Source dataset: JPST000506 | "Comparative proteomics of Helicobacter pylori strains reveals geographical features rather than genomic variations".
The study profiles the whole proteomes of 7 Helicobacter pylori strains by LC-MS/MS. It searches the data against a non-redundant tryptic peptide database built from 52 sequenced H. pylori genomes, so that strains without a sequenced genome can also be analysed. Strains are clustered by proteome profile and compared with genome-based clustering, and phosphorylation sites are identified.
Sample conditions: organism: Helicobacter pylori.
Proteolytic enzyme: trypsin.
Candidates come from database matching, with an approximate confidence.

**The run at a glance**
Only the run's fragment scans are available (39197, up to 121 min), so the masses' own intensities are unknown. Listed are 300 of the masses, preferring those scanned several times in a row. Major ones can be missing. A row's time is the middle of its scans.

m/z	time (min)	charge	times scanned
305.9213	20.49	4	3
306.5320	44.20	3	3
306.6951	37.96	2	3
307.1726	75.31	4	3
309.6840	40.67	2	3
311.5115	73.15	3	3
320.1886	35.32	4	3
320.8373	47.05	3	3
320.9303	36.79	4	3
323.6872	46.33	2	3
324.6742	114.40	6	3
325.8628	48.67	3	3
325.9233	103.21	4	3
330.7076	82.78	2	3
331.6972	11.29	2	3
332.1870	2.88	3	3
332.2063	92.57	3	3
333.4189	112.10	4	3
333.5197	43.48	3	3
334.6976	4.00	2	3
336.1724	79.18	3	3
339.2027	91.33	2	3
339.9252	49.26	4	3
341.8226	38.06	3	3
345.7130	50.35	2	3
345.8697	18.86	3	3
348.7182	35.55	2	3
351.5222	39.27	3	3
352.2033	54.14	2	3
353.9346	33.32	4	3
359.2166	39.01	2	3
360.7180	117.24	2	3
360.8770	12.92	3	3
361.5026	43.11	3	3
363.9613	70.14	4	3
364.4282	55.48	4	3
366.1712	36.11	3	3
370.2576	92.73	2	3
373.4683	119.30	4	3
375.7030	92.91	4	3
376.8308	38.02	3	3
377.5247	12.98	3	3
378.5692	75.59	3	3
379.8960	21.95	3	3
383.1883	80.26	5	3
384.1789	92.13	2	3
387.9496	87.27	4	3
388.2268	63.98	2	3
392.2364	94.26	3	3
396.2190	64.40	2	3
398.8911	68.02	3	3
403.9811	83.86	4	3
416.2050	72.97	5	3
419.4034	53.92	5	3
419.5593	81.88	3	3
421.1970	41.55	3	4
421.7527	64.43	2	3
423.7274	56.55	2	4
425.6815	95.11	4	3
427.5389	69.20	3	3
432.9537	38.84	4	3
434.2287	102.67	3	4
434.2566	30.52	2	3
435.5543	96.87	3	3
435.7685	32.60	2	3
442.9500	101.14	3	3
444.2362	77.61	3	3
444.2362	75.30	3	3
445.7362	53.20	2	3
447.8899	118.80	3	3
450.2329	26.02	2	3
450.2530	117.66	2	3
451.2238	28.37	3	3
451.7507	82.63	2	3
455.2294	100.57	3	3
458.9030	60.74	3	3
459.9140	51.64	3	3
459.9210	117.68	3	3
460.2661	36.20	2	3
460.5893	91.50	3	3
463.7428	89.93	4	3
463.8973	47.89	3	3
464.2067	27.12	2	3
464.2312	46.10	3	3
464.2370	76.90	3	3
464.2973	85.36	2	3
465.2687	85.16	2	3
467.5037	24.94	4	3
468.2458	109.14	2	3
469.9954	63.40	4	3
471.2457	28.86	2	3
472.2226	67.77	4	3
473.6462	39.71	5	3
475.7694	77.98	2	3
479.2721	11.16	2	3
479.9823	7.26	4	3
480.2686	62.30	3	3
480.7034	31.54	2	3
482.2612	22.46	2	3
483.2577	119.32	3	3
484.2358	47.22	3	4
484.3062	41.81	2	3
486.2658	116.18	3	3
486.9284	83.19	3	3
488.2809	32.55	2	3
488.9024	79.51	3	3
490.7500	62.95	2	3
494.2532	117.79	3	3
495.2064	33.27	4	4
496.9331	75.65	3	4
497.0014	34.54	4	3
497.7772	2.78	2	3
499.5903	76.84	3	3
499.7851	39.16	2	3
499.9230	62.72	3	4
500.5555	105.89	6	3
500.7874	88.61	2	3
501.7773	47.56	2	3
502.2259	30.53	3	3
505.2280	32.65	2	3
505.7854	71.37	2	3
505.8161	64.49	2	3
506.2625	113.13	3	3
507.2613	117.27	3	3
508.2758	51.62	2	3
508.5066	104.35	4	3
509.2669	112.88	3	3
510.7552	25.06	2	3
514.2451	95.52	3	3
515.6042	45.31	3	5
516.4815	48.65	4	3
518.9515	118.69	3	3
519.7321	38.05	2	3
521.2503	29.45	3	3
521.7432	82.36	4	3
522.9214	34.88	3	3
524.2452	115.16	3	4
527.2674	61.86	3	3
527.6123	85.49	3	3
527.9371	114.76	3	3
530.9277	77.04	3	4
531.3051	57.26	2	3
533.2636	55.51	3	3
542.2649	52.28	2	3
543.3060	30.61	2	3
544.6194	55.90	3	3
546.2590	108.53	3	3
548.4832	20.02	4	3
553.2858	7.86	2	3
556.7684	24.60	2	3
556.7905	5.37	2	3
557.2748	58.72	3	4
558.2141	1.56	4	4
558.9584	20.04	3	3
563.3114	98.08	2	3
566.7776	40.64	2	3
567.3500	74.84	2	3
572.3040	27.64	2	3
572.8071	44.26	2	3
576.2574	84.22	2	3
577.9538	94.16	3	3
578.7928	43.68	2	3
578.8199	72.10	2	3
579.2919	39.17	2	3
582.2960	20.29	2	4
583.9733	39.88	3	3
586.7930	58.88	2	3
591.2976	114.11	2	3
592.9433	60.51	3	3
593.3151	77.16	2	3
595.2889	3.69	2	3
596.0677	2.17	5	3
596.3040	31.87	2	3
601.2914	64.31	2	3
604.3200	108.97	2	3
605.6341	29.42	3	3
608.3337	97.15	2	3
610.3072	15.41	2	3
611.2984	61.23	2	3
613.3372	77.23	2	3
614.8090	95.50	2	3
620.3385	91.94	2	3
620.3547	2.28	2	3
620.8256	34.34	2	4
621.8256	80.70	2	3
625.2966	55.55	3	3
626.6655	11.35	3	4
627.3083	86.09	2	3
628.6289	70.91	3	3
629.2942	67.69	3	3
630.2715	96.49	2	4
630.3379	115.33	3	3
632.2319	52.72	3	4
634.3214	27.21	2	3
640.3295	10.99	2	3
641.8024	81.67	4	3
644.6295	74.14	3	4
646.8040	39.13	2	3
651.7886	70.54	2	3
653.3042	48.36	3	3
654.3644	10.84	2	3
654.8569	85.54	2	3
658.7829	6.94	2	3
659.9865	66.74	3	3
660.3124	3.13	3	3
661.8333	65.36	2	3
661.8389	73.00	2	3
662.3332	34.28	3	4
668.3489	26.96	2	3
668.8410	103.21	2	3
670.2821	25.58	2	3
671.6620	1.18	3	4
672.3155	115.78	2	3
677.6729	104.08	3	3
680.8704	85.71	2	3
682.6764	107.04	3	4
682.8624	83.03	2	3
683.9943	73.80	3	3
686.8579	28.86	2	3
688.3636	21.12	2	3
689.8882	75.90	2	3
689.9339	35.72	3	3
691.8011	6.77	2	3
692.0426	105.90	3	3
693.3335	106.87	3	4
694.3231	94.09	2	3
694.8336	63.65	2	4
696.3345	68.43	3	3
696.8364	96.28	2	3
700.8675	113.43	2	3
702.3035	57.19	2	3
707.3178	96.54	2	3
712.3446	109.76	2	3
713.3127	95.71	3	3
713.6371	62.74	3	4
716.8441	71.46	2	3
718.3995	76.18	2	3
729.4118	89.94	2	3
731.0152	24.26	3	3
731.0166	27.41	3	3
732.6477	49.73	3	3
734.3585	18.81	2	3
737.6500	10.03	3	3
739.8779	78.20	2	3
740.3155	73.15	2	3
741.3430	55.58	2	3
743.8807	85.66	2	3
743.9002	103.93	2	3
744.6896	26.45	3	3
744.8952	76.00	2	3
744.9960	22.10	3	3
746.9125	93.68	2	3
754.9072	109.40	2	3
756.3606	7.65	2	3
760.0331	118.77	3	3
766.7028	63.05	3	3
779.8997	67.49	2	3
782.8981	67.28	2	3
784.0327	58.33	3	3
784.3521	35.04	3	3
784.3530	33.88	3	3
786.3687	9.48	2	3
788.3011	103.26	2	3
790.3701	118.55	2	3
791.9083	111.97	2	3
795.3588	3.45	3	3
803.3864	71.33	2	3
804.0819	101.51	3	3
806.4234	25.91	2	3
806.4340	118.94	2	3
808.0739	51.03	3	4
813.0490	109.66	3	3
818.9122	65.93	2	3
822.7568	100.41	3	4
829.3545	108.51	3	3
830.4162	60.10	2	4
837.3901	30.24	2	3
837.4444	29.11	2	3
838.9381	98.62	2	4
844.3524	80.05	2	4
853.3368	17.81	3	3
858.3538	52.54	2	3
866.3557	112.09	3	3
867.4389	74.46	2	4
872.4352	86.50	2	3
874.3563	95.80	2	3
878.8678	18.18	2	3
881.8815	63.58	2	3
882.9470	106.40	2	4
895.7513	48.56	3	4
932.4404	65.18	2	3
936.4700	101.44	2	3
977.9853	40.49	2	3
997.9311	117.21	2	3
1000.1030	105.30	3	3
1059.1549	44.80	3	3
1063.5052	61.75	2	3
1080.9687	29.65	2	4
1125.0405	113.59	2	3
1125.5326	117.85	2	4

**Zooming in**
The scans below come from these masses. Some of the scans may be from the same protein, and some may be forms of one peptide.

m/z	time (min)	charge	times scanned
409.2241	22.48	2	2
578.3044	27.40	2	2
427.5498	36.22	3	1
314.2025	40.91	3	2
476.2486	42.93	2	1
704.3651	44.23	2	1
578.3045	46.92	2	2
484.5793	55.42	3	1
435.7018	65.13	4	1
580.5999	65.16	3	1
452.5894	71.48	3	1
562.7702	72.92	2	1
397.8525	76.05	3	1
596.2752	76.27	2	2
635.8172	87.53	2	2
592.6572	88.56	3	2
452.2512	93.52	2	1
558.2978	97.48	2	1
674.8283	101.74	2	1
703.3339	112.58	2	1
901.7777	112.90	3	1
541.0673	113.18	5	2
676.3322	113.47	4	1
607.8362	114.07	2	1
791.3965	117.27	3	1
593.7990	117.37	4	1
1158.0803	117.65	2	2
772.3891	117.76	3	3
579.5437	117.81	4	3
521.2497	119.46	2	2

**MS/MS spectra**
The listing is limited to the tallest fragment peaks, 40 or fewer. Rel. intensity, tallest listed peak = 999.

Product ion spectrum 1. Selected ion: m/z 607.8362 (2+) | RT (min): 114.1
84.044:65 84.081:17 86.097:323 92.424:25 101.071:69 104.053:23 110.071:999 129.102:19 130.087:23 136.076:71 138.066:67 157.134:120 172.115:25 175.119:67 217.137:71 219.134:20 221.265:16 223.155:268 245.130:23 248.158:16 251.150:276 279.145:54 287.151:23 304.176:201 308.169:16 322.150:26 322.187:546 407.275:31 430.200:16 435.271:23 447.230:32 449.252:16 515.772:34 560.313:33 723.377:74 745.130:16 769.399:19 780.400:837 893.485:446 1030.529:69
Proposed sequence: AIHLGYINASR (prob. 0.99)
Protein: Protein translocase subunit SecD (secD, O26074)
Ion assignments:
- 110.071: imm. H
- 780.400: y(7)
- 322.187: b(3)
- 893.485: y(8)
- 86.097: imm. L/I
- 251.150: internal IH
- 223.155: internal IH-CO
- 304.176: b(3)-H2O
- 157.134: a(2)
- 723.377: y(6)
- 136.076: imm. Y
- 1030.529: y(9)
- 175.119: y(1)
- 515.772: y(9)^2+
- 560.313: y(5)
- 447.230: y(4)
- 407.275: a(4)
- 435.271: b(4)
- 308.169: internal HLG
- 430.200: y(4)-NH3

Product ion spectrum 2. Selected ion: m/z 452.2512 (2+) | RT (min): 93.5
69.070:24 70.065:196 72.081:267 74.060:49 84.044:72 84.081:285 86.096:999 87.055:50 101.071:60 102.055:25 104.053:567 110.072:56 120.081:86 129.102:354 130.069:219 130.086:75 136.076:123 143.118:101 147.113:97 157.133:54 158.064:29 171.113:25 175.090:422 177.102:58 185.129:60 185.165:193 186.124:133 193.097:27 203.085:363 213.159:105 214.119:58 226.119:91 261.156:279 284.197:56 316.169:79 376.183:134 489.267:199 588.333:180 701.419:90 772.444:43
Proposed sequence: MAIVLDNK (prob. 0.99)
Protein: Protein translocase subunit SecD (secD, O26074)
Ion assignments:
- 86.096: imm. L/I
- 104.053: imm. M
- 175.090: a(2)
- 203.085: b(2)
- 129.102: y(1)-H2O
- 84.081: imm. K-NH3
- 261.156: y(2)
- 72.081: imm. V
- 489.267: y(4)
- 185.165: internal IV-CO
- 588.333: y(5)
- 376.183: y(3)
- 213.159: internal IV
- 147.113: y(1)
- 701.419: y(6)
- 316.169: b(3)
- 130.086: y(1)-NH3
- 185.129: internal AI
- 284.197: internal AIV
- 157.133: internal AI-CO
- 87.055: imm. N

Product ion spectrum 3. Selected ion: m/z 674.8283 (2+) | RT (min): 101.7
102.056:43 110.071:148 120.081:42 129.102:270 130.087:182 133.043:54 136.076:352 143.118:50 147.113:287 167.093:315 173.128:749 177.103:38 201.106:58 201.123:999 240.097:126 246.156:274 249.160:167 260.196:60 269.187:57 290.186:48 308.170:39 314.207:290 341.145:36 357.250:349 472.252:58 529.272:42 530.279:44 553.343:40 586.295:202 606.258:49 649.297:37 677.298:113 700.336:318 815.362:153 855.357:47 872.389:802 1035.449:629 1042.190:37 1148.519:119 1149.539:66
Proposed sequence: SLLYGDNGGPEAR (prob. 0.99)
Protein: Cag pathogenicity island protein (cagA, Q9RF16)
Ion assignments:
- 201.123: b(2)
- 872.389: y(9)
- 173.128: a(2)
- 1035.449: y(10)
- 136.076: imm. Y
- 700.336: y(7)
- 314.207: b(3)
- 246.156: y(2)
- 586.295: y(6)
- 815.362: y(8)
- 1148.519: y(11)
- 472.252: y(4)
- 855.357: y(9)-NH3
- 102.056: imm. E
- 529.272: y(5)
- 341.145: internal GGPE

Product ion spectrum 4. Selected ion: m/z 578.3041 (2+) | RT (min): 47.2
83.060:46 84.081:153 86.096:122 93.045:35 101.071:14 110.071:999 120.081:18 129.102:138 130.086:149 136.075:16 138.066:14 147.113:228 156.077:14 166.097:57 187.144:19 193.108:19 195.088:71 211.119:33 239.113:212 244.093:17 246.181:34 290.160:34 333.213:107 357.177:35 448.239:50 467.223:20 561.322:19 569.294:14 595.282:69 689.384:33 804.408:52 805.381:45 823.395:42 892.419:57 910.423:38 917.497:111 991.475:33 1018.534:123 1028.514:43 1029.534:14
Proposed sequence: HDKVDDLSKV (prob. 0.35); or HDKVDDISKV (prob. 0.35)
The sequence fits with Ile and with Leu.
Protein: a variant or close relative of Cag pathogenicity island protein (cagA, Q9RF16), if the peptide is right
Ion assignments, assuming the first:
- 110.071: imm. H
- 84.081: imm. K-NH3
- 1018.534: y(9)
- 86.096: imm. L/I
- 333.213: y(3)
- 595.282: b(5)
- 892.419: b(8)-H2O
- 805.381: b(7)-H2O
- 823.395: b(7)
- 910.423: b(8)
- 246.181: y(2)
- 561.322: y(5)
- 569.294: prec-H2O^2+

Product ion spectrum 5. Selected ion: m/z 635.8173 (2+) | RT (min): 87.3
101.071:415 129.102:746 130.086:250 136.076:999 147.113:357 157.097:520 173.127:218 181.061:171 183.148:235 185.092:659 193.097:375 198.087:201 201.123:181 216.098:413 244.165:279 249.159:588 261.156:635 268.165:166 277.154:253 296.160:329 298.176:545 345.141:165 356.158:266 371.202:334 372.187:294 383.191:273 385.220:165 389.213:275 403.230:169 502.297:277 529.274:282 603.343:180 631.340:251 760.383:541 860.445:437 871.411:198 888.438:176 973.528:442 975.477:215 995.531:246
Proposed sequence: [-17.0265]-QALSQEEIQNK (prob. 0.99)
Protein: Cag pathogenicity island protein (cagA, Q9RF16)
Ion assignments:
- 129.102: y(1)-H2O
- 261.156: y(2)
- 760.383: y(6)
- 101.071: imm. Q
- 147.113: y(1)
- 371.202: y(3)-H2O
- 296.160: b(3)
- 372.187: y(3)-NH3
- 502.297: y(4)
- 389.213: y(3)
- 383.191: b(4)
- 631.340: y(5)
- 130.086: y(1)-NH3
- 975.477: y(8)
- 871.411: y(7)-NH3
- 888.438: y(7)
- 268.165: a(3)
- 345.141: internal SQE
Likely interfering peptide: SPILEQSIQQK [z=2] - b(2) 185.092, b(3) 298.176, y(3) 403.230, y(5) 603.343, y(7) 860.445, y(8) 973.528

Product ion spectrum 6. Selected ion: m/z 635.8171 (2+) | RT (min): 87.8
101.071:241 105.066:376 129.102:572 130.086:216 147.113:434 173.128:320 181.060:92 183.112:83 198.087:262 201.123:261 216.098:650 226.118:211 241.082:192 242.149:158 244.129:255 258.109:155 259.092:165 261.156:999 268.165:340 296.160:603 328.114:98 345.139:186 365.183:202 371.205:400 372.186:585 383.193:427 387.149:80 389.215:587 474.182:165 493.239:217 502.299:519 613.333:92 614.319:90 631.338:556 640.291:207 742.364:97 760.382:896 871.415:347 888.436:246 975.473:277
The same precursor as scan 5. Shared peaks include scan 5's y(1), y(2), y(3), y(4), y(5), y(6), y(7) and y(8).
Proposed sequence: [-17.0265]-QALSQEEIQNK (prob. 0.99)
Protein: Cag pathogenicity island protein (cagA, Q9RF16)
Ion assignments:
- 261.156: y(2)
- 760.382: y(6)
- 216.098: internal SQ
- 296.160: b(3)
- 389.215: y(3)
- 372.186: y(3)-NH3
- 129.102: y(1)-H2O
- 631.338: y(5)
- 502.299: y(4)
- 147.113: y(1)
- 383.193: b(4)
- 371.205: y(3)-H2O
- 871.415: y(7)-NH3
- 268.165: a(3)
- 173.128: internal LS-CO
- 975.473: y(8)
- 198.087: internal SQ-H2O
- 201.123: internal LS
- 244.129: y(2)-NH3
- 888.436: y(7)
- 101.071: imm. Q
- 493.239: b(5)-H2O
- 130.086: y(1)-NH3
- 640.291: b(6)
- 365.183: b(4)-H2O
- 241.082: internal EE-H2O
- 345.139: internal SQE
- 474.182: internal SQEE
- 259.092: internal EE
- 242.149: internal IQ
- 258.109: internal QE
- 742.364: y(6)-H2O
- 613.333: y(5)-H2O
- 614.319: y(5)-NH3
- 183.112: internal LS-H2O
- 387.149: internal QEE

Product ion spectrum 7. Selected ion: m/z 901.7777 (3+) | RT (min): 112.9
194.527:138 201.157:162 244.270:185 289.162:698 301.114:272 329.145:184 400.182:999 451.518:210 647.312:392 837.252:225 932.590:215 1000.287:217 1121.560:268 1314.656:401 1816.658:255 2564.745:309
Proposed sequence: VDNAVASFDPDQKPIVDKDDKDNR selected as M+2 (prob. 0.60)
Protein: Cag pathogenicity island protein (cagA, Q9RF16) (or a close relative), if the peptide is right
Ion assignments:
- 400.182: b(4)
- 289.162: y(2)
- 1314.656: y(11)
- 647.312: y(5)
- 301.114: internal DNA
- 329.145: b(3)

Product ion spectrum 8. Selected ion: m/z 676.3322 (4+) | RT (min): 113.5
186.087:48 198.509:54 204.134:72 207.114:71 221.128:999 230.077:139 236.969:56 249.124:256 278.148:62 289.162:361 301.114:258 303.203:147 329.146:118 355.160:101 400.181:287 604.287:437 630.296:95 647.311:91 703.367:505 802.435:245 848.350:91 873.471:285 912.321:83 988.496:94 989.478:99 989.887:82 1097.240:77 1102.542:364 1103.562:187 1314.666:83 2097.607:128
Proposed sequence: VDNAVASFDPDQKPIVDKDDKDNR selected as M+1 (prob. 0.60)
Protein: Cag pathogenicity island protein (cagA, Q9RF16) (or a close relative), if the peptide is right
Ion assignments:
- 289.162: y(2)
- 400.181: b(4)
- 329.146: b(3)
- 647.311: y(5)
- 1314.666: y(11)

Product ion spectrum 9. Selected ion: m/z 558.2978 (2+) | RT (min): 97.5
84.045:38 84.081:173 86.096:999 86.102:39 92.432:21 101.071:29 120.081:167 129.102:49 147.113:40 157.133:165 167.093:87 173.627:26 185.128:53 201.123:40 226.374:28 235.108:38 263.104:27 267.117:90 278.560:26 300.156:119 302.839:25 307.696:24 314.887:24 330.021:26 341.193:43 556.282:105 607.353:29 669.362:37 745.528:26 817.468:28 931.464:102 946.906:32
Proposed sequence: LADFLSQH[+57.0215]K (prob. 0.90)
Protein: Rhodanese-like domain-containing protein (ECC12_05255, A0A438PSP6)
Ion assignments:
- 86.096: imm. L/I
- 84.081: imm. K-NH3
- 120.081: imm. F
- 157.133: a(2)
- 300.156: b(3)
- 556.282: y(4)
- 931.464: y(7)
- 185.128: b(2)
- 129.102: y(1)-H2O
- 341.193: y(2)
- 147.113: y(1)
- 201.123: internal LS
- 84.045: imm. Q-NH3
- 235.108: internal DF-CO
- 669.362: y(5)
- 101.071: imm. Q
- 263.104: internal DF

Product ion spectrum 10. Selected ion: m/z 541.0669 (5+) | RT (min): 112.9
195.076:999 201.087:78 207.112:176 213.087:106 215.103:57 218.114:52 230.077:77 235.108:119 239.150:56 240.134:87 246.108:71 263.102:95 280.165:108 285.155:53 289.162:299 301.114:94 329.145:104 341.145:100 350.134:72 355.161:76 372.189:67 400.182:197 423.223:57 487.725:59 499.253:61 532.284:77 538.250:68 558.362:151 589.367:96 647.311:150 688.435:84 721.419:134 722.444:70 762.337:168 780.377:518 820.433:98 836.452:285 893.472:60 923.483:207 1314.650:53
Proposed sequence: VDNAVASFDPDQKPIVDKDDKDNR (prob. 0.90)
Protein: Cag pathogenicity island protein (cagA, Q9RF16) (or a close relative)
Ion assignments:
- 289.162: y(2)
- 400.182: b(4)
- 762.337: y(6)
- 647.311: y(5)
- 329.145: b(3)
- 341.145: internal PDQ
- 301.114: internal DNA
- 532.284: y(4)
- 350.134: internal SFD
- 372.189: a(4)
- 499.253: b(5)
- 215.103: b(2)
- 285.155: internal NAV

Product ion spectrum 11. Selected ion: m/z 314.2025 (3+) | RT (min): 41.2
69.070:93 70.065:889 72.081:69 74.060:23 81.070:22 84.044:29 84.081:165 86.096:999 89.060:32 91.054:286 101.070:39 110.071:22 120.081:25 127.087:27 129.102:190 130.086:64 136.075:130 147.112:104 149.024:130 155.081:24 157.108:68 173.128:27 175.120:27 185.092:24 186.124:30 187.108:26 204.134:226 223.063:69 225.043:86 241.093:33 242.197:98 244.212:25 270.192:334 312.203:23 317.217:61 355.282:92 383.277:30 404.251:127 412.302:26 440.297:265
Proposed sequence: RIIGPSLGK (prob. 0.99)
Protein: Protein translocase subunit SecD (secD, O26074)
Ion assignments:
- 86.096: imm. L/I
- 70.065: imm. P
- 270.192: b(2)
- 440.297: b(4)
- 204.134: y(2)
- 129.102: y(1)-H2O
- 84.081: imm. K-NH3
- 404.251: y(4)
- 147.112: y(1)
- 242.197: a(2)
- 355.282: a(3)
- 130.086: y(1)-NH3
- 317.217: y(3)
- 186.124: y(2)-H2O
- 383.277: b(3)
- 127.087: b(2)-NH3^2+
- 412.302: a(4)
- 187.108: y(2)-NH3
- 185.092: internal PS
- 155.081: internal GP
- 74.060: y(1)^2+

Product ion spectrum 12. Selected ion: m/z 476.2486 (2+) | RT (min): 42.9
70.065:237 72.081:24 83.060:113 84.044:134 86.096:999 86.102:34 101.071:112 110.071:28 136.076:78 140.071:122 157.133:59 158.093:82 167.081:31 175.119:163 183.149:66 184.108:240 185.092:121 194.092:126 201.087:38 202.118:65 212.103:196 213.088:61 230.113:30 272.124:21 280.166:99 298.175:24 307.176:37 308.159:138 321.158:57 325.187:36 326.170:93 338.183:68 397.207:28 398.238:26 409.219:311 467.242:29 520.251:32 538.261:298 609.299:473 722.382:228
Proposed sequence: QTLAEAYR (prob. 0.99)
Protein: DNA gyrase subunit A (gyrA, A0A7K1P1S5)
Ion assignments:
- 86.096: imm. L/I
- 609.299: y(5)
- 409.219: y(3)
- 538.261: y(4)
- 722.382: y(6)
- 212.103: b(2)-H2O
- 175.119: y(1)
- 84.044: imm. E-H2O
- 101.071: a(1)
- 326.170: b(3)-NH3
- 158.093: y(1)-NH3
- 136.076: imm. Y
- 338.183: y(2)
- 202.118: a(2)
- 213.088: b(2)-NH3
- 321.158: y(2)-NH3
- 201.087: internal AE
- 325.187: b(3)-H2O
- 520.251: y(4)-H2O
- 230.113: b(2)
- 467.242: prec-H2O^2+
- 397.207: b(4)-NH3
- 272.124: internal AEA

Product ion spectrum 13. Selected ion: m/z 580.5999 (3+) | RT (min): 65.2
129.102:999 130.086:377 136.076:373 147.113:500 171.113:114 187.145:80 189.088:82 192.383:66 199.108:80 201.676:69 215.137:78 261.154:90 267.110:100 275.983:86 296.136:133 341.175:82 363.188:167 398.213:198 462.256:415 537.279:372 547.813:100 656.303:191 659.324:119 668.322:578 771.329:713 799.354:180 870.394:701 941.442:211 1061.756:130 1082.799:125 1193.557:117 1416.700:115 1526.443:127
Proposed sequence: SAHLQMMAVDEEHNK (prob. 0.99)
Protein: Protein translocase subunit SecD (secD, O26074)
Ion assignments:
- 129.102: y(1)-H2O
- 771.329: y(6)
- 870.394: b(8)
- 668.322: b(6)
- 147.113: y(1)
- 130.086: y(1)-NH3
- 537.279: b(5)
- 941.442: y(8)
- 398.213: y(3)
- 656.303: y(5)
- 799.354: b(7)
- 296.136: b(3)
- 171.113: internal AV
- 267.110: internal EH
- 261.154: y(2)

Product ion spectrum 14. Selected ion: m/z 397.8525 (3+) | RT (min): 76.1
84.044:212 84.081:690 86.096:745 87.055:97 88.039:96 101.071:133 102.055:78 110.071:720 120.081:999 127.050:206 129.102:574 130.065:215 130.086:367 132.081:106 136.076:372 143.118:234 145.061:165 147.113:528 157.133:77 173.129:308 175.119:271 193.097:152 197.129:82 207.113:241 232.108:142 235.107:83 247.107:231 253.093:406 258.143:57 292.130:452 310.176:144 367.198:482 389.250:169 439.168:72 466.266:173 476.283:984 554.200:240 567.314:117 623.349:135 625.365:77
Proposed sequence: HDWN[+0.9840]ATVGYK (prob. 0.98)
Protein: Cag pathogenicity island protein (cagA, Q9RF16)
Ion assignments:
- 110.071: imm. H
- 84.081: imm. K-NH3
- 129.102: y(1)-H2O
- 147.113: y(1)
- 367.198: y(3)
- 253.093: b(2)
- 136.076: imm. Y
- 130.086: y(1)-NH3
- 554.200: b(4)
- 127.050: b(2)^2+
- 466.266: y(4)
- 310.176: y(2)
- 567.314: y(5)
- 88.039: imm. D
- 439.168: b(3)
- 258.143: internal TVG

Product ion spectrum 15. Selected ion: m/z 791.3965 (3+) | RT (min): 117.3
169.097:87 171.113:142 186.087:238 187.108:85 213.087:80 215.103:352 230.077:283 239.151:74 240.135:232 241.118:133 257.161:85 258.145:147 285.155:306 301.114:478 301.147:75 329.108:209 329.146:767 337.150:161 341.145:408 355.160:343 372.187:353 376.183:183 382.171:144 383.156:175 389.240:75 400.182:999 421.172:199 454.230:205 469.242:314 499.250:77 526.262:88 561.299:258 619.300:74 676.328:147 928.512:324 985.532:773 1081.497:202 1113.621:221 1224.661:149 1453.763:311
Proposed sequence: VDNAVASFDPDQKPIVDK[+57.0215]NDK (prob. 0.65)
Protein: Cag pathogenicity island protein (cagA, Q9RF16), if the peptide is right
Ion assignments:
- 400.182: b(4)
- 985.532: y(8)
- 329.146: b(3)
- 301.114: internal DNA
- 341.145: internal PDQ
- 372.187: a(4)
- 215.103: b(2)
- 469.242: internal PDQK
- 1453.763: y(12)
- 285.155: internal NAV
- 230.077: internal DN
- 561.299: y(4)
- 186.087: internal NA
- 240.135: internal VAS-H2O
- 1113.621: y(9)
- 421.172: internal ASFD
- 376.183: y(3)
- 383.156: b(4)-NH3
- 1224.661: y(10)-NH3
- 258.145: internal VAS
- 676.328: y(5)
- 382.171: b(4)-H2O
- 171.113: internal AV
- 257.161: internal QK
- 187.108: a(2)
- 213.087: internal DP
- 499.250: b(5)
- 301.147: a(3)

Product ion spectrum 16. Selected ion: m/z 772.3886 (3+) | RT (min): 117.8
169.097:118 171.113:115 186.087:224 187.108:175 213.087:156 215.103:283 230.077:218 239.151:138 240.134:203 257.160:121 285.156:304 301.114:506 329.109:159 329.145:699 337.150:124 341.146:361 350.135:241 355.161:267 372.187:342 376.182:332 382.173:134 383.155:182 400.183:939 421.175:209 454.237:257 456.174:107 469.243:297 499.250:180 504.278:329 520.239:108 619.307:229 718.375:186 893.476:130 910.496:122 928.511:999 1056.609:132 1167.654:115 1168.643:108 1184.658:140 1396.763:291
Proposed sequence: VDNAVASFDPDQKPIVDKNDK (prob. 0.99)
Protein: Cag pathogenicity island protein (cagA, Q9RF16)
Ion assignments:
- 928.511: y(8)
- 400.183: b(4)
- 329.145: b(3)
- 301.114: internal DNA
- 341.146: internal PDQ
- 372.187: a(4)
- 376.182: y(3)
- 504.278: y(4)
- 285.156: internal NAV
- 469.243: internal PDQK
- 1396.763: y(12)
- 215.103: b(2)
- 350.135: internal SFD
- 619.307: y(5)
- 186.087: internal NA
- 230.077: internal DN
- 421.175: internal ASFD
- 718.375: y(6)
- 383.155: b(4)-NH3
- 499.250: b(5)
- 187.108: a(2)
- 213.087: internal DP
- 1184.658: y(10)
- 382.173: b(4)-H2O
- 1056.609: y(9)
- 910.496: y(8)-H2O
- 257.160: internal QK
- 171.113: internal AV
- 1167.654: y(10)-NH3
- 456.174: internal DPDQ

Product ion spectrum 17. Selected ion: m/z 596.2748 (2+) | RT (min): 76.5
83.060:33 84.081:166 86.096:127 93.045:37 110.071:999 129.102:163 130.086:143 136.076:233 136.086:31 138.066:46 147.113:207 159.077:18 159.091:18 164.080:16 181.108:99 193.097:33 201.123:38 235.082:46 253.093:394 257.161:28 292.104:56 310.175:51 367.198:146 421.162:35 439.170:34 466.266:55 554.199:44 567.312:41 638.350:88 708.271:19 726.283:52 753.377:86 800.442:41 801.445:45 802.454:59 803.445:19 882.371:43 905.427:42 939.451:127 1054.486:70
Same neutral mass as scan 14, in a different charge state and at about the same time. The peaks in common include that scan's b(2), b(3), b(4), y(1), y(2), y(3), y(4) and y(5).
Proposed sequence: HDWN[+0.9840]ATVGYK (prob. 0.99)
Protein: Cag pathogenicity island protein (cagA, Q9RF16)
Ion assignments:
- 110.071: imm. H
- 253.093: b(2)
- 136.076: imm. Y
- 147.113: y(1)
- 84.081: imm. K-NH3
- 129.102: y(1)-H2O
- 367.198: y(3)
- 130.086: y(1)-NH3
- 939.451: y(8)
- 638.350: y(6)
- 753.377: y(7)
- 1054.486: y(9)
- 466.266: y(4)
- 726.283: b(6)
- 310.175: y(2)
- 235.082: b(2)-H2O
- 554.199: b(4)
- 882.371: b(8)
- 567.312: y(5)
- 201.123: internal TV
- 421.162: b(3)-H2O
- 439.170: b(3)
- 708.271: b(6)-H2O
- 159.091: imm. W

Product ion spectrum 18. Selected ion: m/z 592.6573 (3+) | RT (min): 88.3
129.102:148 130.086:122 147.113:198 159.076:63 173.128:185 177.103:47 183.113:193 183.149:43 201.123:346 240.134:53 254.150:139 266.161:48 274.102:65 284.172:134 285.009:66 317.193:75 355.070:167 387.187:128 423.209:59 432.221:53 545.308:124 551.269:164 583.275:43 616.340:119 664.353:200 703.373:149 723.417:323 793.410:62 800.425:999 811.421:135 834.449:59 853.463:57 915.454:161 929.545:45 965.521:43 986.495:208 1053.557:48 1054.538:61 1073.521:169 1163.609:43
Proposed sequence: ERHQLFLEPQTIHK (prob. 0.99)
Protein: tRNA uridine 5-carboxymethylaminomethyl modification enzyme MnmG (mnmG, Q9ZML9)
Ion assignments:
- 723.417: y(6)
- 664.353: b(5)
- 147.113: y(1)
- 551.269: b(4)
- 129.102: y(1)-H2O
- 811.421: b(6)
- 284.172: y(2)
- 130.086: y(1)-NH3
- 793.410: b(6)-H2O
- 423.209: b(3)
- 834.449: y(7)-H2O
- 266.161: y(2)-H2O
- 1053.557: b(8)

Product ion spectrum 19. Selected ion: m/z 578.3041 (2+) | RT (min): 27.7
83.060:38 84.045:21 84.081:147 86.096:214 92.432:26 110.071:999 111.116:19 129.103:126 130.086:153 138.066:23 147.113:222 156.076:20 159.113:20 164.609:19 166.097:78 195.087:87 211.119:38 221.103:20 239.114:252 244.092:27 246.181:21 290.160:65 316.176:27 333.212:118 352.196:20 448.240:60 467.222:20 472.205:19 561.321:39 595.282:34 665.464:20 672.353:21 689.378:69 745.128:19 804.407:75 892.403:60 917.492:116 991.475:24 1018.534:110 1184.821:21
Proposed sequence: HDKVDDLSKV (prob. 0.30); or HDKVDDISKV (prob. 0.30)
The sequence fits with Ile and with Leu.
Protein: a variant or close relative of Cag pathogenicity island protein (cagA, Q9RF16), if the peptide is right
Ion assignments, assuming the first:
- 110.071: imm. H
- 86.096: imm. L/I
- 84.081: imm. K-NH3
- 333.212: y(3)
- 1018.534: y(9)
- 892.403: b(8)-H2O
- 561.321: y(5)
- 595.282: b(5)
- 246.181: y(2)

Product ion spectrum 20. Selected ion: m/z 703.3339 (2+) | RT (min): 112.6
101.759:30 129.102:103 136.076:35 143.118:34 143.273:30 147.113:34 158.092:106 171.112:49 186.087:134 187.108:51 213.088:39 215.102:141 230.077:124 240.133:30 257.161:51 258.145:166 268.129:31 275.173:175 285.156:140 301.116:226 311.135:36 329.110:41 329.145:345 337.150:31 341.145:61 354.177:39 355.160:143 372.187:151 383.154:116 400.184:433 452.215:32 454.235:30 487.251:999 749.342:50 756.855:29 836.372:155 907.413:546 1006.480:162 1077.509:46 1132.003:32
Against scan 16, the neutral mass is about 909.49 Da lighter. The peaks in common include scan 16's b(2), b(3) and b(4). Shifted by that mass: that scan's y(9) to 147.113 (y(1) here), y(10) to 275.173 (y(2) here).
Proposed sequence: VDNAVASFDPDQK (prob. 0.99)
Protein: Cag pathogenicity island protein (cagA, Q9RF16)
Ion assignments:
- 487.251: y(4)
- 907.413: y(8)
- 400.184: b(4)
- 329.145: b(3)
- 301.116: internal DNA
- 275.173: y(2)
- 258.145: y(2)-NH3
- 1006.480: y(9)
- 836.372: y(7)
- 372.187: y(3)-H2O
- 215.102: b(2)
- 285.156: internal NAV
- 186.087: internal NA
- 230.077: internal DN
- 383.154: b(4)-NH3
- 158.092: internal NA-CO
- 129.102: y(1)-H2O
- 341.145: internal PDQ
- 257.161: y(2)-H2O
- 187.108: a(2)
- 749.342: y(6)
- 171.112: internal AV
- 1077.509: y(10)
- 213.088: internal DP
- 311.135: b(3)-H2O
- 147.113: y(1)
- 143.118: internal AV-CO

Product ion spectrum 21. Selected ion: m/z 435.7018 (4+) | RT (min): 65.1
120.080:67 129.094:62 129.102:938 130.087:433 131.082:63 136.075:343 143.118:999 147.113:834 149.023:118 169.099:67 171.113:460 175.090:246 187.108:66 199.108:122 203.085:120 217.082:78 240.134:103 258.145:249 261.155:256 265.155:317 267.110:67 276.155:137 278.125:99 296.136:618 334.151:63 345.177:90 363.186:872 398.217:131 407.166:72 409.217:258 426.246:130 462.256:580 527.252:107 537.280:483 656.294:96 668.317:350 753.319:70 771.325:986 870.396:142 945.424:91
The same neutral mass as scan 13, at another charge and at about the same time. The peaks in common include that scan's b(5), b(6), b(8), y(1), y(2), y(3), y(5) and y(6).
Proposed sequence: SAHLQMMAVDEEHNK (prob. 0.99)
Protein: Protein translocase subunit SecD (secD, O26074)
Ion assignments:
- 143.118: internal AV-CO
- 771.325: y(6)
- 129.102: y(1)-H2O
- 147.113: y(1)
- 296.136: b(3)
- 537.280: b(5)
- 171.113: internal AV
- 130.087: y(1)-NH3
- 668.317: b(6)
- 409.217: b(4)
- 261.155: y(2)
- 175.090: internal MA-CO
- 870.396: b(8)
- 398.217: y(3)
- 203.085: internal MA
- 527.252: y(4)
- 278.125: b(3)-H2O
- 656.294: y(5)
- 753.319: y(6)-H2O
- 267.110: internal EH
- 131.082: y(2)^2+

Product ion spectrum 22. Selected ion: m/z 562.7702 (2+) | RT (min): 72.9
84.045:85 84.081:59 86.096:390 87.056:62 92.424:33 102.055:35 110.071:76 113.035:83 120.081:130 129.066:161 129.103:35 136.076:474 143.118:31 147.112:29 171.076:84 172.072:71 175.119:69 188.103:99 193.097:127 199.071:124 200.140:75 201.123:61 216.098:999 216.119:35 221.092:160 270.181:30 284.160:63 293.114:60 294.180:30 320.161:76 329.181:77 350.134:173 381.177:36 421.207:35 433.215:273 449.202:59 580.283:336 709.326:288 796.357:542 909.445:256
Proposed sequence: TNLSEFGSNR (prob. 0.99)
Protein: DNA gyrase subunit A (gyrA, A0A7K1P1S5)
Ion assignments:
- 216.098: b(2)
- 796.357: y(7)
- 86.096: imm. L/I
- 580.283: y(5)
- 709.326: y(6)
- 433.215: y(4)
- 909.445: y(8)
- 120.081: imm. F
- 199.071: b(2)-NH3
- 188.103: a(2)
- 84.045: imm. E-H2O
- 329.181: b(3)
- 175.119: y(1)
- 87.056: imm. N
- 201.123: internal LS
- 102.055: imm. E

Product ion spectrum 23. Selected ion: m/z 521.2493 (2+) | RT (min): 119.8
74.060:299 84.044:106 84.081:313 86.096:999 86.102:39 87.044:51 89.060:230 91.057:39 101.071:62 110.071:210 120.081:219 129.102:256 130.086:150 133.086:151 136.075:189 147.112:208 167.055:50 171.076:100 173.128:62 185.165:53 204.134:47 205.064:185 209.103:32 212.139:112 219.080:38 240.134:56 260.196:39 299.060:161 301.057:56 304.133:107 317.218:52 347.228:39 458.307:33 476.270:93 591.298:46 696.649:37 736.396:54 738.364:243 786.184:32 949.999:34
Proposed sequence: M[+15.9949]GVFDESLK (prob. 0.99)
Protein: Cag pathogenicity island protein (cagA, Q9RF16)
Ion assignments:
- 86.096: imm. L/I
- 84.081: imm. K-NH3
- 129.102: y(1)-H2O
- 738.364: y(6)
- 120.081: imm. F
- 147.112: y(1)
- 205.064: b(2)
- 130.086: y(1)-NH3
- 304.133: b(3)
- 84.044: imm. E-H2O
- 476.270: y(4)
- 240.134: b(3)-CH4SO
- 591.298: y(5)
- 260.196: y(2)
- 347.228: y(3)

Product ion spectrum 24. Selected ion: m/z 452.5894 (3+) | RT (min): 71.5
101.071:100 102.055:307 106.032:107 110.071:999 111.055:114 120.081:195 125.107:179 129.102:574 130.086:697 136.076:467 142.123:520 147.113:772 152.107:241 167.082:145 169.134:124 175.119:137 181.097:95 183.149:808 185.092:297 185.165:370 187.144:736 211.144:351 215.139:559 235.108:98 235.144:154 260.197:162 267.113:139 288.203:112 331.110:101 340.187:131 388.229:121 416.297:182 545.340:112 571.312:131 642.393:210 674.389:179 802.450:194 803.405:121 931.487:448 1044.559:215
Proposed sequence: LTPLEQEELRK (prob. 0.98)
Protein: Protein translocase subunit SecD (secD, O26074)
Ion assignments:
- 147.113: y(1)
- 187.144: a(2)
- 130.086: y(1)-NH3
- 129.102: y(1)-H2O
- 215.139: b(2)
- 931.487: y(7)
- 102.055: imm. E
- 1044.559: y(8)
- 802.450: y(6)
- 416.297: y(3)
- 674.389: y(5)
- 340.187: internal PLE
- 571.312: y(9)^2+
- 545.340: y(4)
- 101.071: imm. Q

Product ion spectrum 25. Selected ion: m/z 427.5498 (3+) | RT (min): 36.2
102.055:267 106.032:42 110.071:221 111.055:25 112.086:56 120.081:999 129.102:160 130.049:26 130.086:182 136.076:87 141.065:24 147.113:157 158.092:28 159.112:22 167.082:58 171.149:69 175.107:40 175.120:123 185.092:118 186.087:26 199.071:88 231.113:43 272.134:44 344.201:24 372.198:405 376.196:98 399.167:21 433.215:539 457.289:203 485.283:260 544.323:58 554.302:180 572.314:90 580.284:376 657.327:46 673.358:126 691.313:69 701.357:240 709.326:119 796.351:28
Against scan 22, the neutral mass is about 156.10 Da heavier. Recurring here: scan 22's y(1), y(4), y(5), y(6) and y(7). Shifted by that mass: scan 22's b(2) to 372.198 (b(3) here), b(3) to 485.283 (b(4) here).
Proposed sequence: RTNLSEFGSNR (prob. 0.99)
Protein: DNA gyrase subunit A (gyrA, A0A7K1P1S5)
Ion assignments:
- 120.081: imm. F
- 433.215: y(4)
- 372.198: b(3)
- 580.284: y(5)
- 102.055: imm. E
- 485.283: b(4)
- 701.357: b(6)
- 457.289: a(4)
- 554.302: b(5)-H2O
- 673.358: a(6)
- 175.120: y(1)
- 709.326: y(6)
- 376.196: y(3)
- 572.314: b(5)
- 691.313: y(6)-H2O
- 544.323: a(5)
- 112.086: imm. R-NH3
- 272.134: y(2)-NH3
- 796.351: y(7)
- 158.092: y(1)-NH3
- 344.201: a(3)

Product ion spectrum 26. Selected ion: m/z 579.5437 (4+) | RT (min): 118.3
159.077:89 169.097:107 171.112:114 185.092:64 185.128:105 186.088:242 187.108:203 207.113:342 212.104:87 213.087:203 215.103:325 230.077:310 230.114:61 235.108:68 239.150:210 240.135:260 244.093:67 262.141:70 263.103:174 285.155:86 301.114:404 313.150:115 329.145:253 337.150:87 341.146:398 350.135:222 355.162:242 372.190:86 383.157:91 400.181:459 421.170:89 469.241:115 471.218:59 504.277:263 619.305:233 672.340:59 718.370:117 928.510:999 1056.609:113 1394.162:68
Same neutral mass as scan 16, at another charge. The peaks in common include scan 16's b(2), b(3), b(4), y(4), y(5), y(6), y(8) and y(9).
Proposed sequence: VDNAVASFDPDQKPIVDKNDK (prob. 0.90)
Protein: Cag pathogenicity island protein (cagA, Q9RF16)
Ion assignments:
- 928.510: y(8)
- 400.181: b(4)
- 301.114: internal DNA
- 341.146: internal PDQ
- 207.113: internal SF-CO
- 215.103: b(2)
- 230.077: internal DN
- 504.277: y(4)
- 329.145: b(3)
- 186.088: internal NA
- 619.305: y(5)
- 350.135: internal SFD
- 213.087: internal DP
- 187.108: a(2)
- 263.103: internal FD
- 718.370: y(6)
- 469.241: internal PDQK
- 171.112: internal AV
- 1056.609: y(9)
- 383.157: b(4)-NH3
- 159.077: internal AS
- 421.170: internal ASFD
- 285.155: internal NAV
- 372.190: a(4)
- 262.141: y(2)
- 235.108: internal SF
- 244.093: internal DQ
- 185.092: internal DP-CO

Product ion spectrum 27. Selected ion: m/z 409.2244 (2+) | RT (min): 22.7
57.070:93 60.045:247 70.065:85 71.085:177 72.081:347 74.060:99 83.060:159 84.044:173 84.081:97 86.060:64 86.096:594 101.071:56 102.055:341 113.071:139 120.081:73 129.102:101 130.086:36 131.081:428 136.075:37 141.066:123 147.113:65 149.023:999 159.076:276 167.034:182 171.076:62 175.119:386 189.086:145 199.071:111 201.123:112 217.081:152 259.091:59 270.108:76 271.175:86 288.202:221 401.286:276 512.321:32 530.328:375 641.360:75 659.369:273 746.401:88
Proposed sequence: ASEEILR (prob. 0.99)
Protein: DNA gyrase subunit A (gyrA, A0A7K1P1S5)
Ion assignments:
- 86.096: imm. L/I
- 131.081: a(2)
- 175.119: y(1)
- 530.328: y(4)
- 102.055: imm. E
- 159.076: b(2)
- 401.286: y(3)
- 659.369: y(5)
- 60.045: imm. S
- 288.202: y(2)
- 84.044: imm. E-H2O
- 217.081: internal SE
- 189.086: internal SE-CO
- 141.066: b(2)-H2O
- 199.071: internal SE-H2O
- 746.401: y(6)
- 271.175: y(2)-NH3
- 270.108: b(3)-H2O
- 641.360: y(5)-H2O
- 259.091: internal EE
- 512.321: y(4)-H2O

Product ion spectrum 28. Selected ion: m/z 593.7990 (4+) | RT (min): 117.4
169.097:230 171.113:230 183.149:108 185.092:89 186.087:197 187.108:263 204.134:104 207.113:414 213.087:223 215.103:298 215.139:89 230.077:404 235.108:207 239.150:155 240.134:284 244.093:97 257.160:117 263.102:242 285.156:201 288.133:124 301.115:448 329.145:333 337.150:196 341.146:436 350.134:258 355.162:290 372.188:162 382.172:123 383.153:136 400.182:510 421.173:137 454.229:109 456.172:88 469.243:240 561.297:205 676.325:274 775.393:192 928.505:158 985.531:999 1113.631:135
Proposed sequence: VDNAVASFDPDQKPIVDKNDK[+57.0215] (prob. 0.25); or VDNAVASFDPDQKPIVDK[+57.0215]NDK (prob. 0.10); or VDNAVASFDPDQKPIVDKND[+57.0215]K (prob. 0.05)
The peaks do not settle the modification site.
Protein: Cag pathogenicity island protein (cagA, Q9RF16), if the peptide is right
Ion assignments, assuming the first:
- 985.531: y(8)
- 400.182: b(4)
- 301.115: internal DNA
- 341.146: internal PDQ
- 329.145: b(3)
- 215.103: b(2)
- 676.325: y(5)
- 187.108: a(2)
- 350.134: internal SFD
- 469.243: internal PDQK
- 561.297: y(4)
- 285.156: internal NAV
- 775.393: y(6)
- 372.188: a(4)
- 421.173: internal ASFD
- 383.153: b(4)-NH3
- 1113.631: y(9)
- 382.172: b(4)-H2O
- 204.134: y(1)
- 456.172: internal DPDQ

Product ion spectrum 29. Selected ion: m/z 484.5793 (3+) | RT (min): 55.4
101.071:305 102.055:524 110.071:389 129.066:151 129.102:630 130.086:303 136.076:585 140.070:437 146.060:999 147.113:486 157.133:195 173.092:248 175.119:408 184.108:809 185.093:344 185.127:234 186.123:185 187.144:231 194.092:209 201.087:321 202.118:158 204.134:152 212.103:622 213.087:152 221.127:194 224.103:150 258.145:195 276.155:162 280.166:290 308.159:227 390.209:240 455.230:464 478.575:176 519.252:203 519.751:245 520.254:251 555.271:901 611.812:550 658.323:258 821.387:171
Proposed sequence: QTLAEAYREQSR (prob. 0.99)
Protein: DNA gyrase subunit A (gyrA, A0A7K1P1S5)
Ion assignments:
- 555.271: y(9)^2+
- 212.103: b(2)-H2O
- 136.076: imm. Y
- 611.812: y(10)^2+
- 102.055: imm. E
- 455.230: y(7)^2+
- 175.119: y(1)
- 101.071: a(1)
- 658.323: y(5)-NH3
- 520.254: internal EAYR
- 519.751: y(8)^2+
- 390.209: y(3)
- 519.252: y(4)
- 478.575: prec-H2O^3+
- 821.387: y(6)-NH3
- 202.118: a(2)
- 213.087: b(2)-NH3

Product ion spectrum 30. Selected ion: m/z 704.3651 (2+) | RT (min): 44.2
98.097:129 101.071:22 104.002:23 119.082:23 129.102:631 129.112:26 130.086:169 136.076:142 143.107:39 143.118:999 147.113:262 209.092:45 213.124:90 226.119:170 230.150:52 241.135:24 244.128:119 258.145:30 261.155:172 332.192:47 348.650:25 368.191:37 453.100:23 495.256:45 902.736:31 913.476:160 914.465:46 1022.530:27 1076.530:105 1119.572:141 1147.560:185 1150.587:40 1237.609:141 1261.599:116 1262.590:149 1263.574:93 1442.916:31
Proposed sequence: [+57.0215]-ISQLREEYANK (prob. 0.70); or [+57.0215]-LSQLREEYANK (prob. 0.15)
The sequence fits with Ile and with Leu.
Protein: Cag pathogenicity island protein (cagA, Q9RF16)
Ion assignments, assuming the first:
- 143.118: a(1)
- 129.102: y(1)-H2O
- 147.113: y(1)
- 1147.560: b(9)
- 261.155: y(2)
- 130.086: y(1)-NH3
- 913.476: b(7)
- 136.076: imm. Y
- 1237.609: y(10)
- 1119.572: a(9)
- 244.128: y(2)-NH3
- 1261.599: b(10)
- 1076.530: b(8)
- 230.150: a(2)
- 332.192: y(3)
- 495.256: y(4)
- 1150.587: y(9)
- 368.191: b(3)-H2O
- 258.145: b(2)
- 1022.530: y(8)
- 129.112: imm. R
- 101.071: imm. Q

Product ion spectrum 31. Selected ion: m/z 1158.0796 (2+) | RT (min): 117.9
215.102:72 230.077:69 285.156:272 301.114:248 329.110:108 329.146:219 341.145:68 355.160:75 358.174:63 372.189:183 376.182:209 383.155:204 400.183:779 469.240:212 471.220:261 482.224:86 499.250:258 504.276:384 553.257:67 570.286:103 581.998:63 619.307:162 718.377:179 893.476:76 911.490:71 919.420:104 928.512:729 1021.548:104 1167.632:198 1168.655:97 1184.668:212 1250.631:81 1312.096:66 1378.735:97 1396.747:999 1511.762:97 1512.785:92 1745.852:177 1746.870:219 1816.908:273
Same neutral mass as scan 16, in a different charge state and at about the same time. The peaks in common include that scan's b(5), y(3), y(4), y(5), y(6), y(8), y(10) and y(12).
Proposed sequence: VDNAVASFDPDQKPIVDKNDK (prob. 0.99)
Protein: Cag pathogenicity island protein (cagA, Q9RF16)
Ion assignments:
- 1396.747: y(12)
- 400.183: b(4)
- 928.512: y(8)
- 504.276: y(4)
- 1816.908: y(16)
- 285.156: internal NAV
- 499.250: b(5)
- 301.114: internal DNA
- 329.146: b(3)
- 1746.870: y(15) M+1
- 469.240: internal PDQK
- 1184.668: y(10)
- 376.182: y(3)
- 383.155: b(4)-NH3
- 1167.632: y(10)-NH3
- 372.189: a(4)
- 718.377: y(6)
- 1745.852: y(15)
- 619.307: y(5)
- 919.420: b(9)
- 570.286: b(6)
- 1378.735: y(12)-H2O
- 1511.762: y(13)
- 482.224: b(5)-NH3
- 215.102: b(2)
- 911.490: y(8)-NH3
- 230.077: internal DN
- 341.145: internal PDQ
- 553.257: b(6)-NH3
- 358.174: y(3)-H2O

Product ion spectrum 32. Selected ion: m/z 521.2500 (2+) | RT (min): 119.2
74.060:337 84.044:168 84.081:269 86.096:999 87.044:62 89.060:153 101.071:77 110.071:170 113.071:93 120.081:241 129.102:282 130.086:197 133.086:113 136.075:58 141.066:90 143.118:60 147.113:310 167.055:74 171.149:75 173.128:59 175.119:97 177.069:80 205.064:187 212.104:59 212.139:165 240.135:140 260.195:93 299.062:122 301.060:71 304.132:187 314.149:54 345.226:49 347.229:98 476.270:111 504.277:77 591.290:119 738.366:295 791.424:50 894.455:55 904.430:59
The same precursor as scan 23. Recurring here: scan 23's b(2), b(3), y(1), y(2), y(3), y(4) and y(6).
Proposed sequence: M[+15.9949]GVFDESLK (prob. 0.99)
Protein: Cag pathogenicity island protein (cagA, Q9RF16)
Ion assignments:
- 86.096: imm. L/I
- 147.113: y(1)
- 738.366: y(6)
- 129.102: y(1)-H2O
- 84.081: imm. K-NH3
- 120.081: imm. F
- 130.086: y(1)-NH3
- 304.132: b(3)
- 205.064: b(2)
- 84.044: imm. E-H2O
- 240.135: b(3)-CH4SO
- 476.270: y(4)
- 347.229: y(3)
- 260.195: y(2)
- 141.066: b(2)-CH4SO
- 177.069: a(2)
- 894.455: y(8)

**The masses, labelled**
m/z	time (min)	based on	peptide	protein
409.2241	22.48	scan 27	ASEEILR	gyrA
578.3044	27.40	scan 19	HDKVDDLSKV (only a guess)	a variant or close relative of cagA, if the peptide is right
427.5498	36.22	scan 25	RTNLSEFGSNR	gyrA
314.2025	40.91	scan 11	RIIGPSLGK	secD
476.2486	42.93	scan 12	QTLAEAYR	gyrA
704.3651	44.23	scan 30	[+57.0215]-ISQLREEYANK (I or L uncertain)	cagA
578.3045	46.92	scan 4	HDKVDDLSKV (only a guess)	a variant or close relative of cagA, if the peptide is right
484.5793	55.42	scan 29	QTLAEAYREQSR	gyrA
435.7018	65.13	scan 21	SAHLQMMAVDEEHNK	secD
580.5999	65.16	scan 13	SAHLQMMAVDEEHNK	secD
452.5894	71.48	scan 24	LTPLEQEELRK	secD
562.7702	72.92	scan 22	TNLSEFGSNR	gyrA
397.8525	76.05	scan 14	HDWN[+0.9840]ATVGYK	cagA
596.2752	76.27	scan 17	HDWN[+0.9840]ATVGYK	cagA
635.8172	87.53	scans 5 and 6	[-17.0265]-QALSQEEIQNK	cagA
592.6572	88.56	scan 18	ERHQLFLEPQTIHK	mnmG
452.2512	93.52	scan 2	MAIVLDNK	secD
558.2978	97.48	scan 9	LADFLSQH[+57.0215]K	Rhodanese-like domain-containing protein (A0A438PSP6)
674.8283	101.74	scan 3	SLLYGDNGGPEAR	cagA
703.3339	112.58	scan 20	VDNAVASFDPDQK	cagA
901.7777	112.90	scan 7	VDNAVASFDPDQKPIVDKDDKDNR selected as M+2 (uncertain)	cagA (or a close relative), if the peptide is right
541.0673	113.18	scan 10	VDNAVASFDPDQKPIVDKDDKDNR	cagA (or a close relative)
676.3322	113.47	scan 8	VDNAVASFDPDQKPIVDKDDKDNR selected as M+1 (uncertain)	cagA (or a close relative), if the peptide is right
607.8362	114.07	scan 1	AIHLGYINASR	secD
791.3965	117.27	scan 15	VDNAVASFDPDQKPIVDK[+57.0215]NDK (uncertain)	cagA, if the peptide is right
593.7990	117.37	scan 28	VDNAVASFDPDQKPIVDKNDK[+57.0215] (only a guess)	cagA, if the peptide is right
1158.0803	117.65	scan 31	VDNAVASFDPDQKPIVDKNDK	cagA
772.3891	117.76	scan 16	VDNAVASFDPDQKPIVDKNDK	cagA
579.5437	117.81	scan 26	VDNAVASFDPDQKPIVDKNDK	cagA
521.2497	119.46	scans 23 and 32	M[+15.9949]GVFDESLK	cagA

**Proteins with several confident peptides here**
- Scans 1, 2, 11, 13, 21 and 24: 5 peptides of Protein translocase subunit SecD (secD, O26074). These scans cover residues 127-137, 192-206, 285-292, 341-349 and 442-452 of its 525 residues.
- Scans 3, 5, 6, 10, 14, 16, 17, 20, 23, 26, 30, 31 and 32: 8 peptides of Cag pathogenicity island protein (cagA, Q9RF16). These scans cover residues 33-56, 62-72, 184-192, 317-339 and 387-397 of its 1173 residues. 1 of the peptides could also come from a close relative. Scans 4, 7, 8, 15, 19 and 28 may belong here too.
- Scans 12, 22, 25, 27 and 29: 5 peptides of DNA gyrase subunit A (gyrA, A0A7K1P1S5). These scans cover residues 134-140, 625-635 and 726-737 of its 828 residues.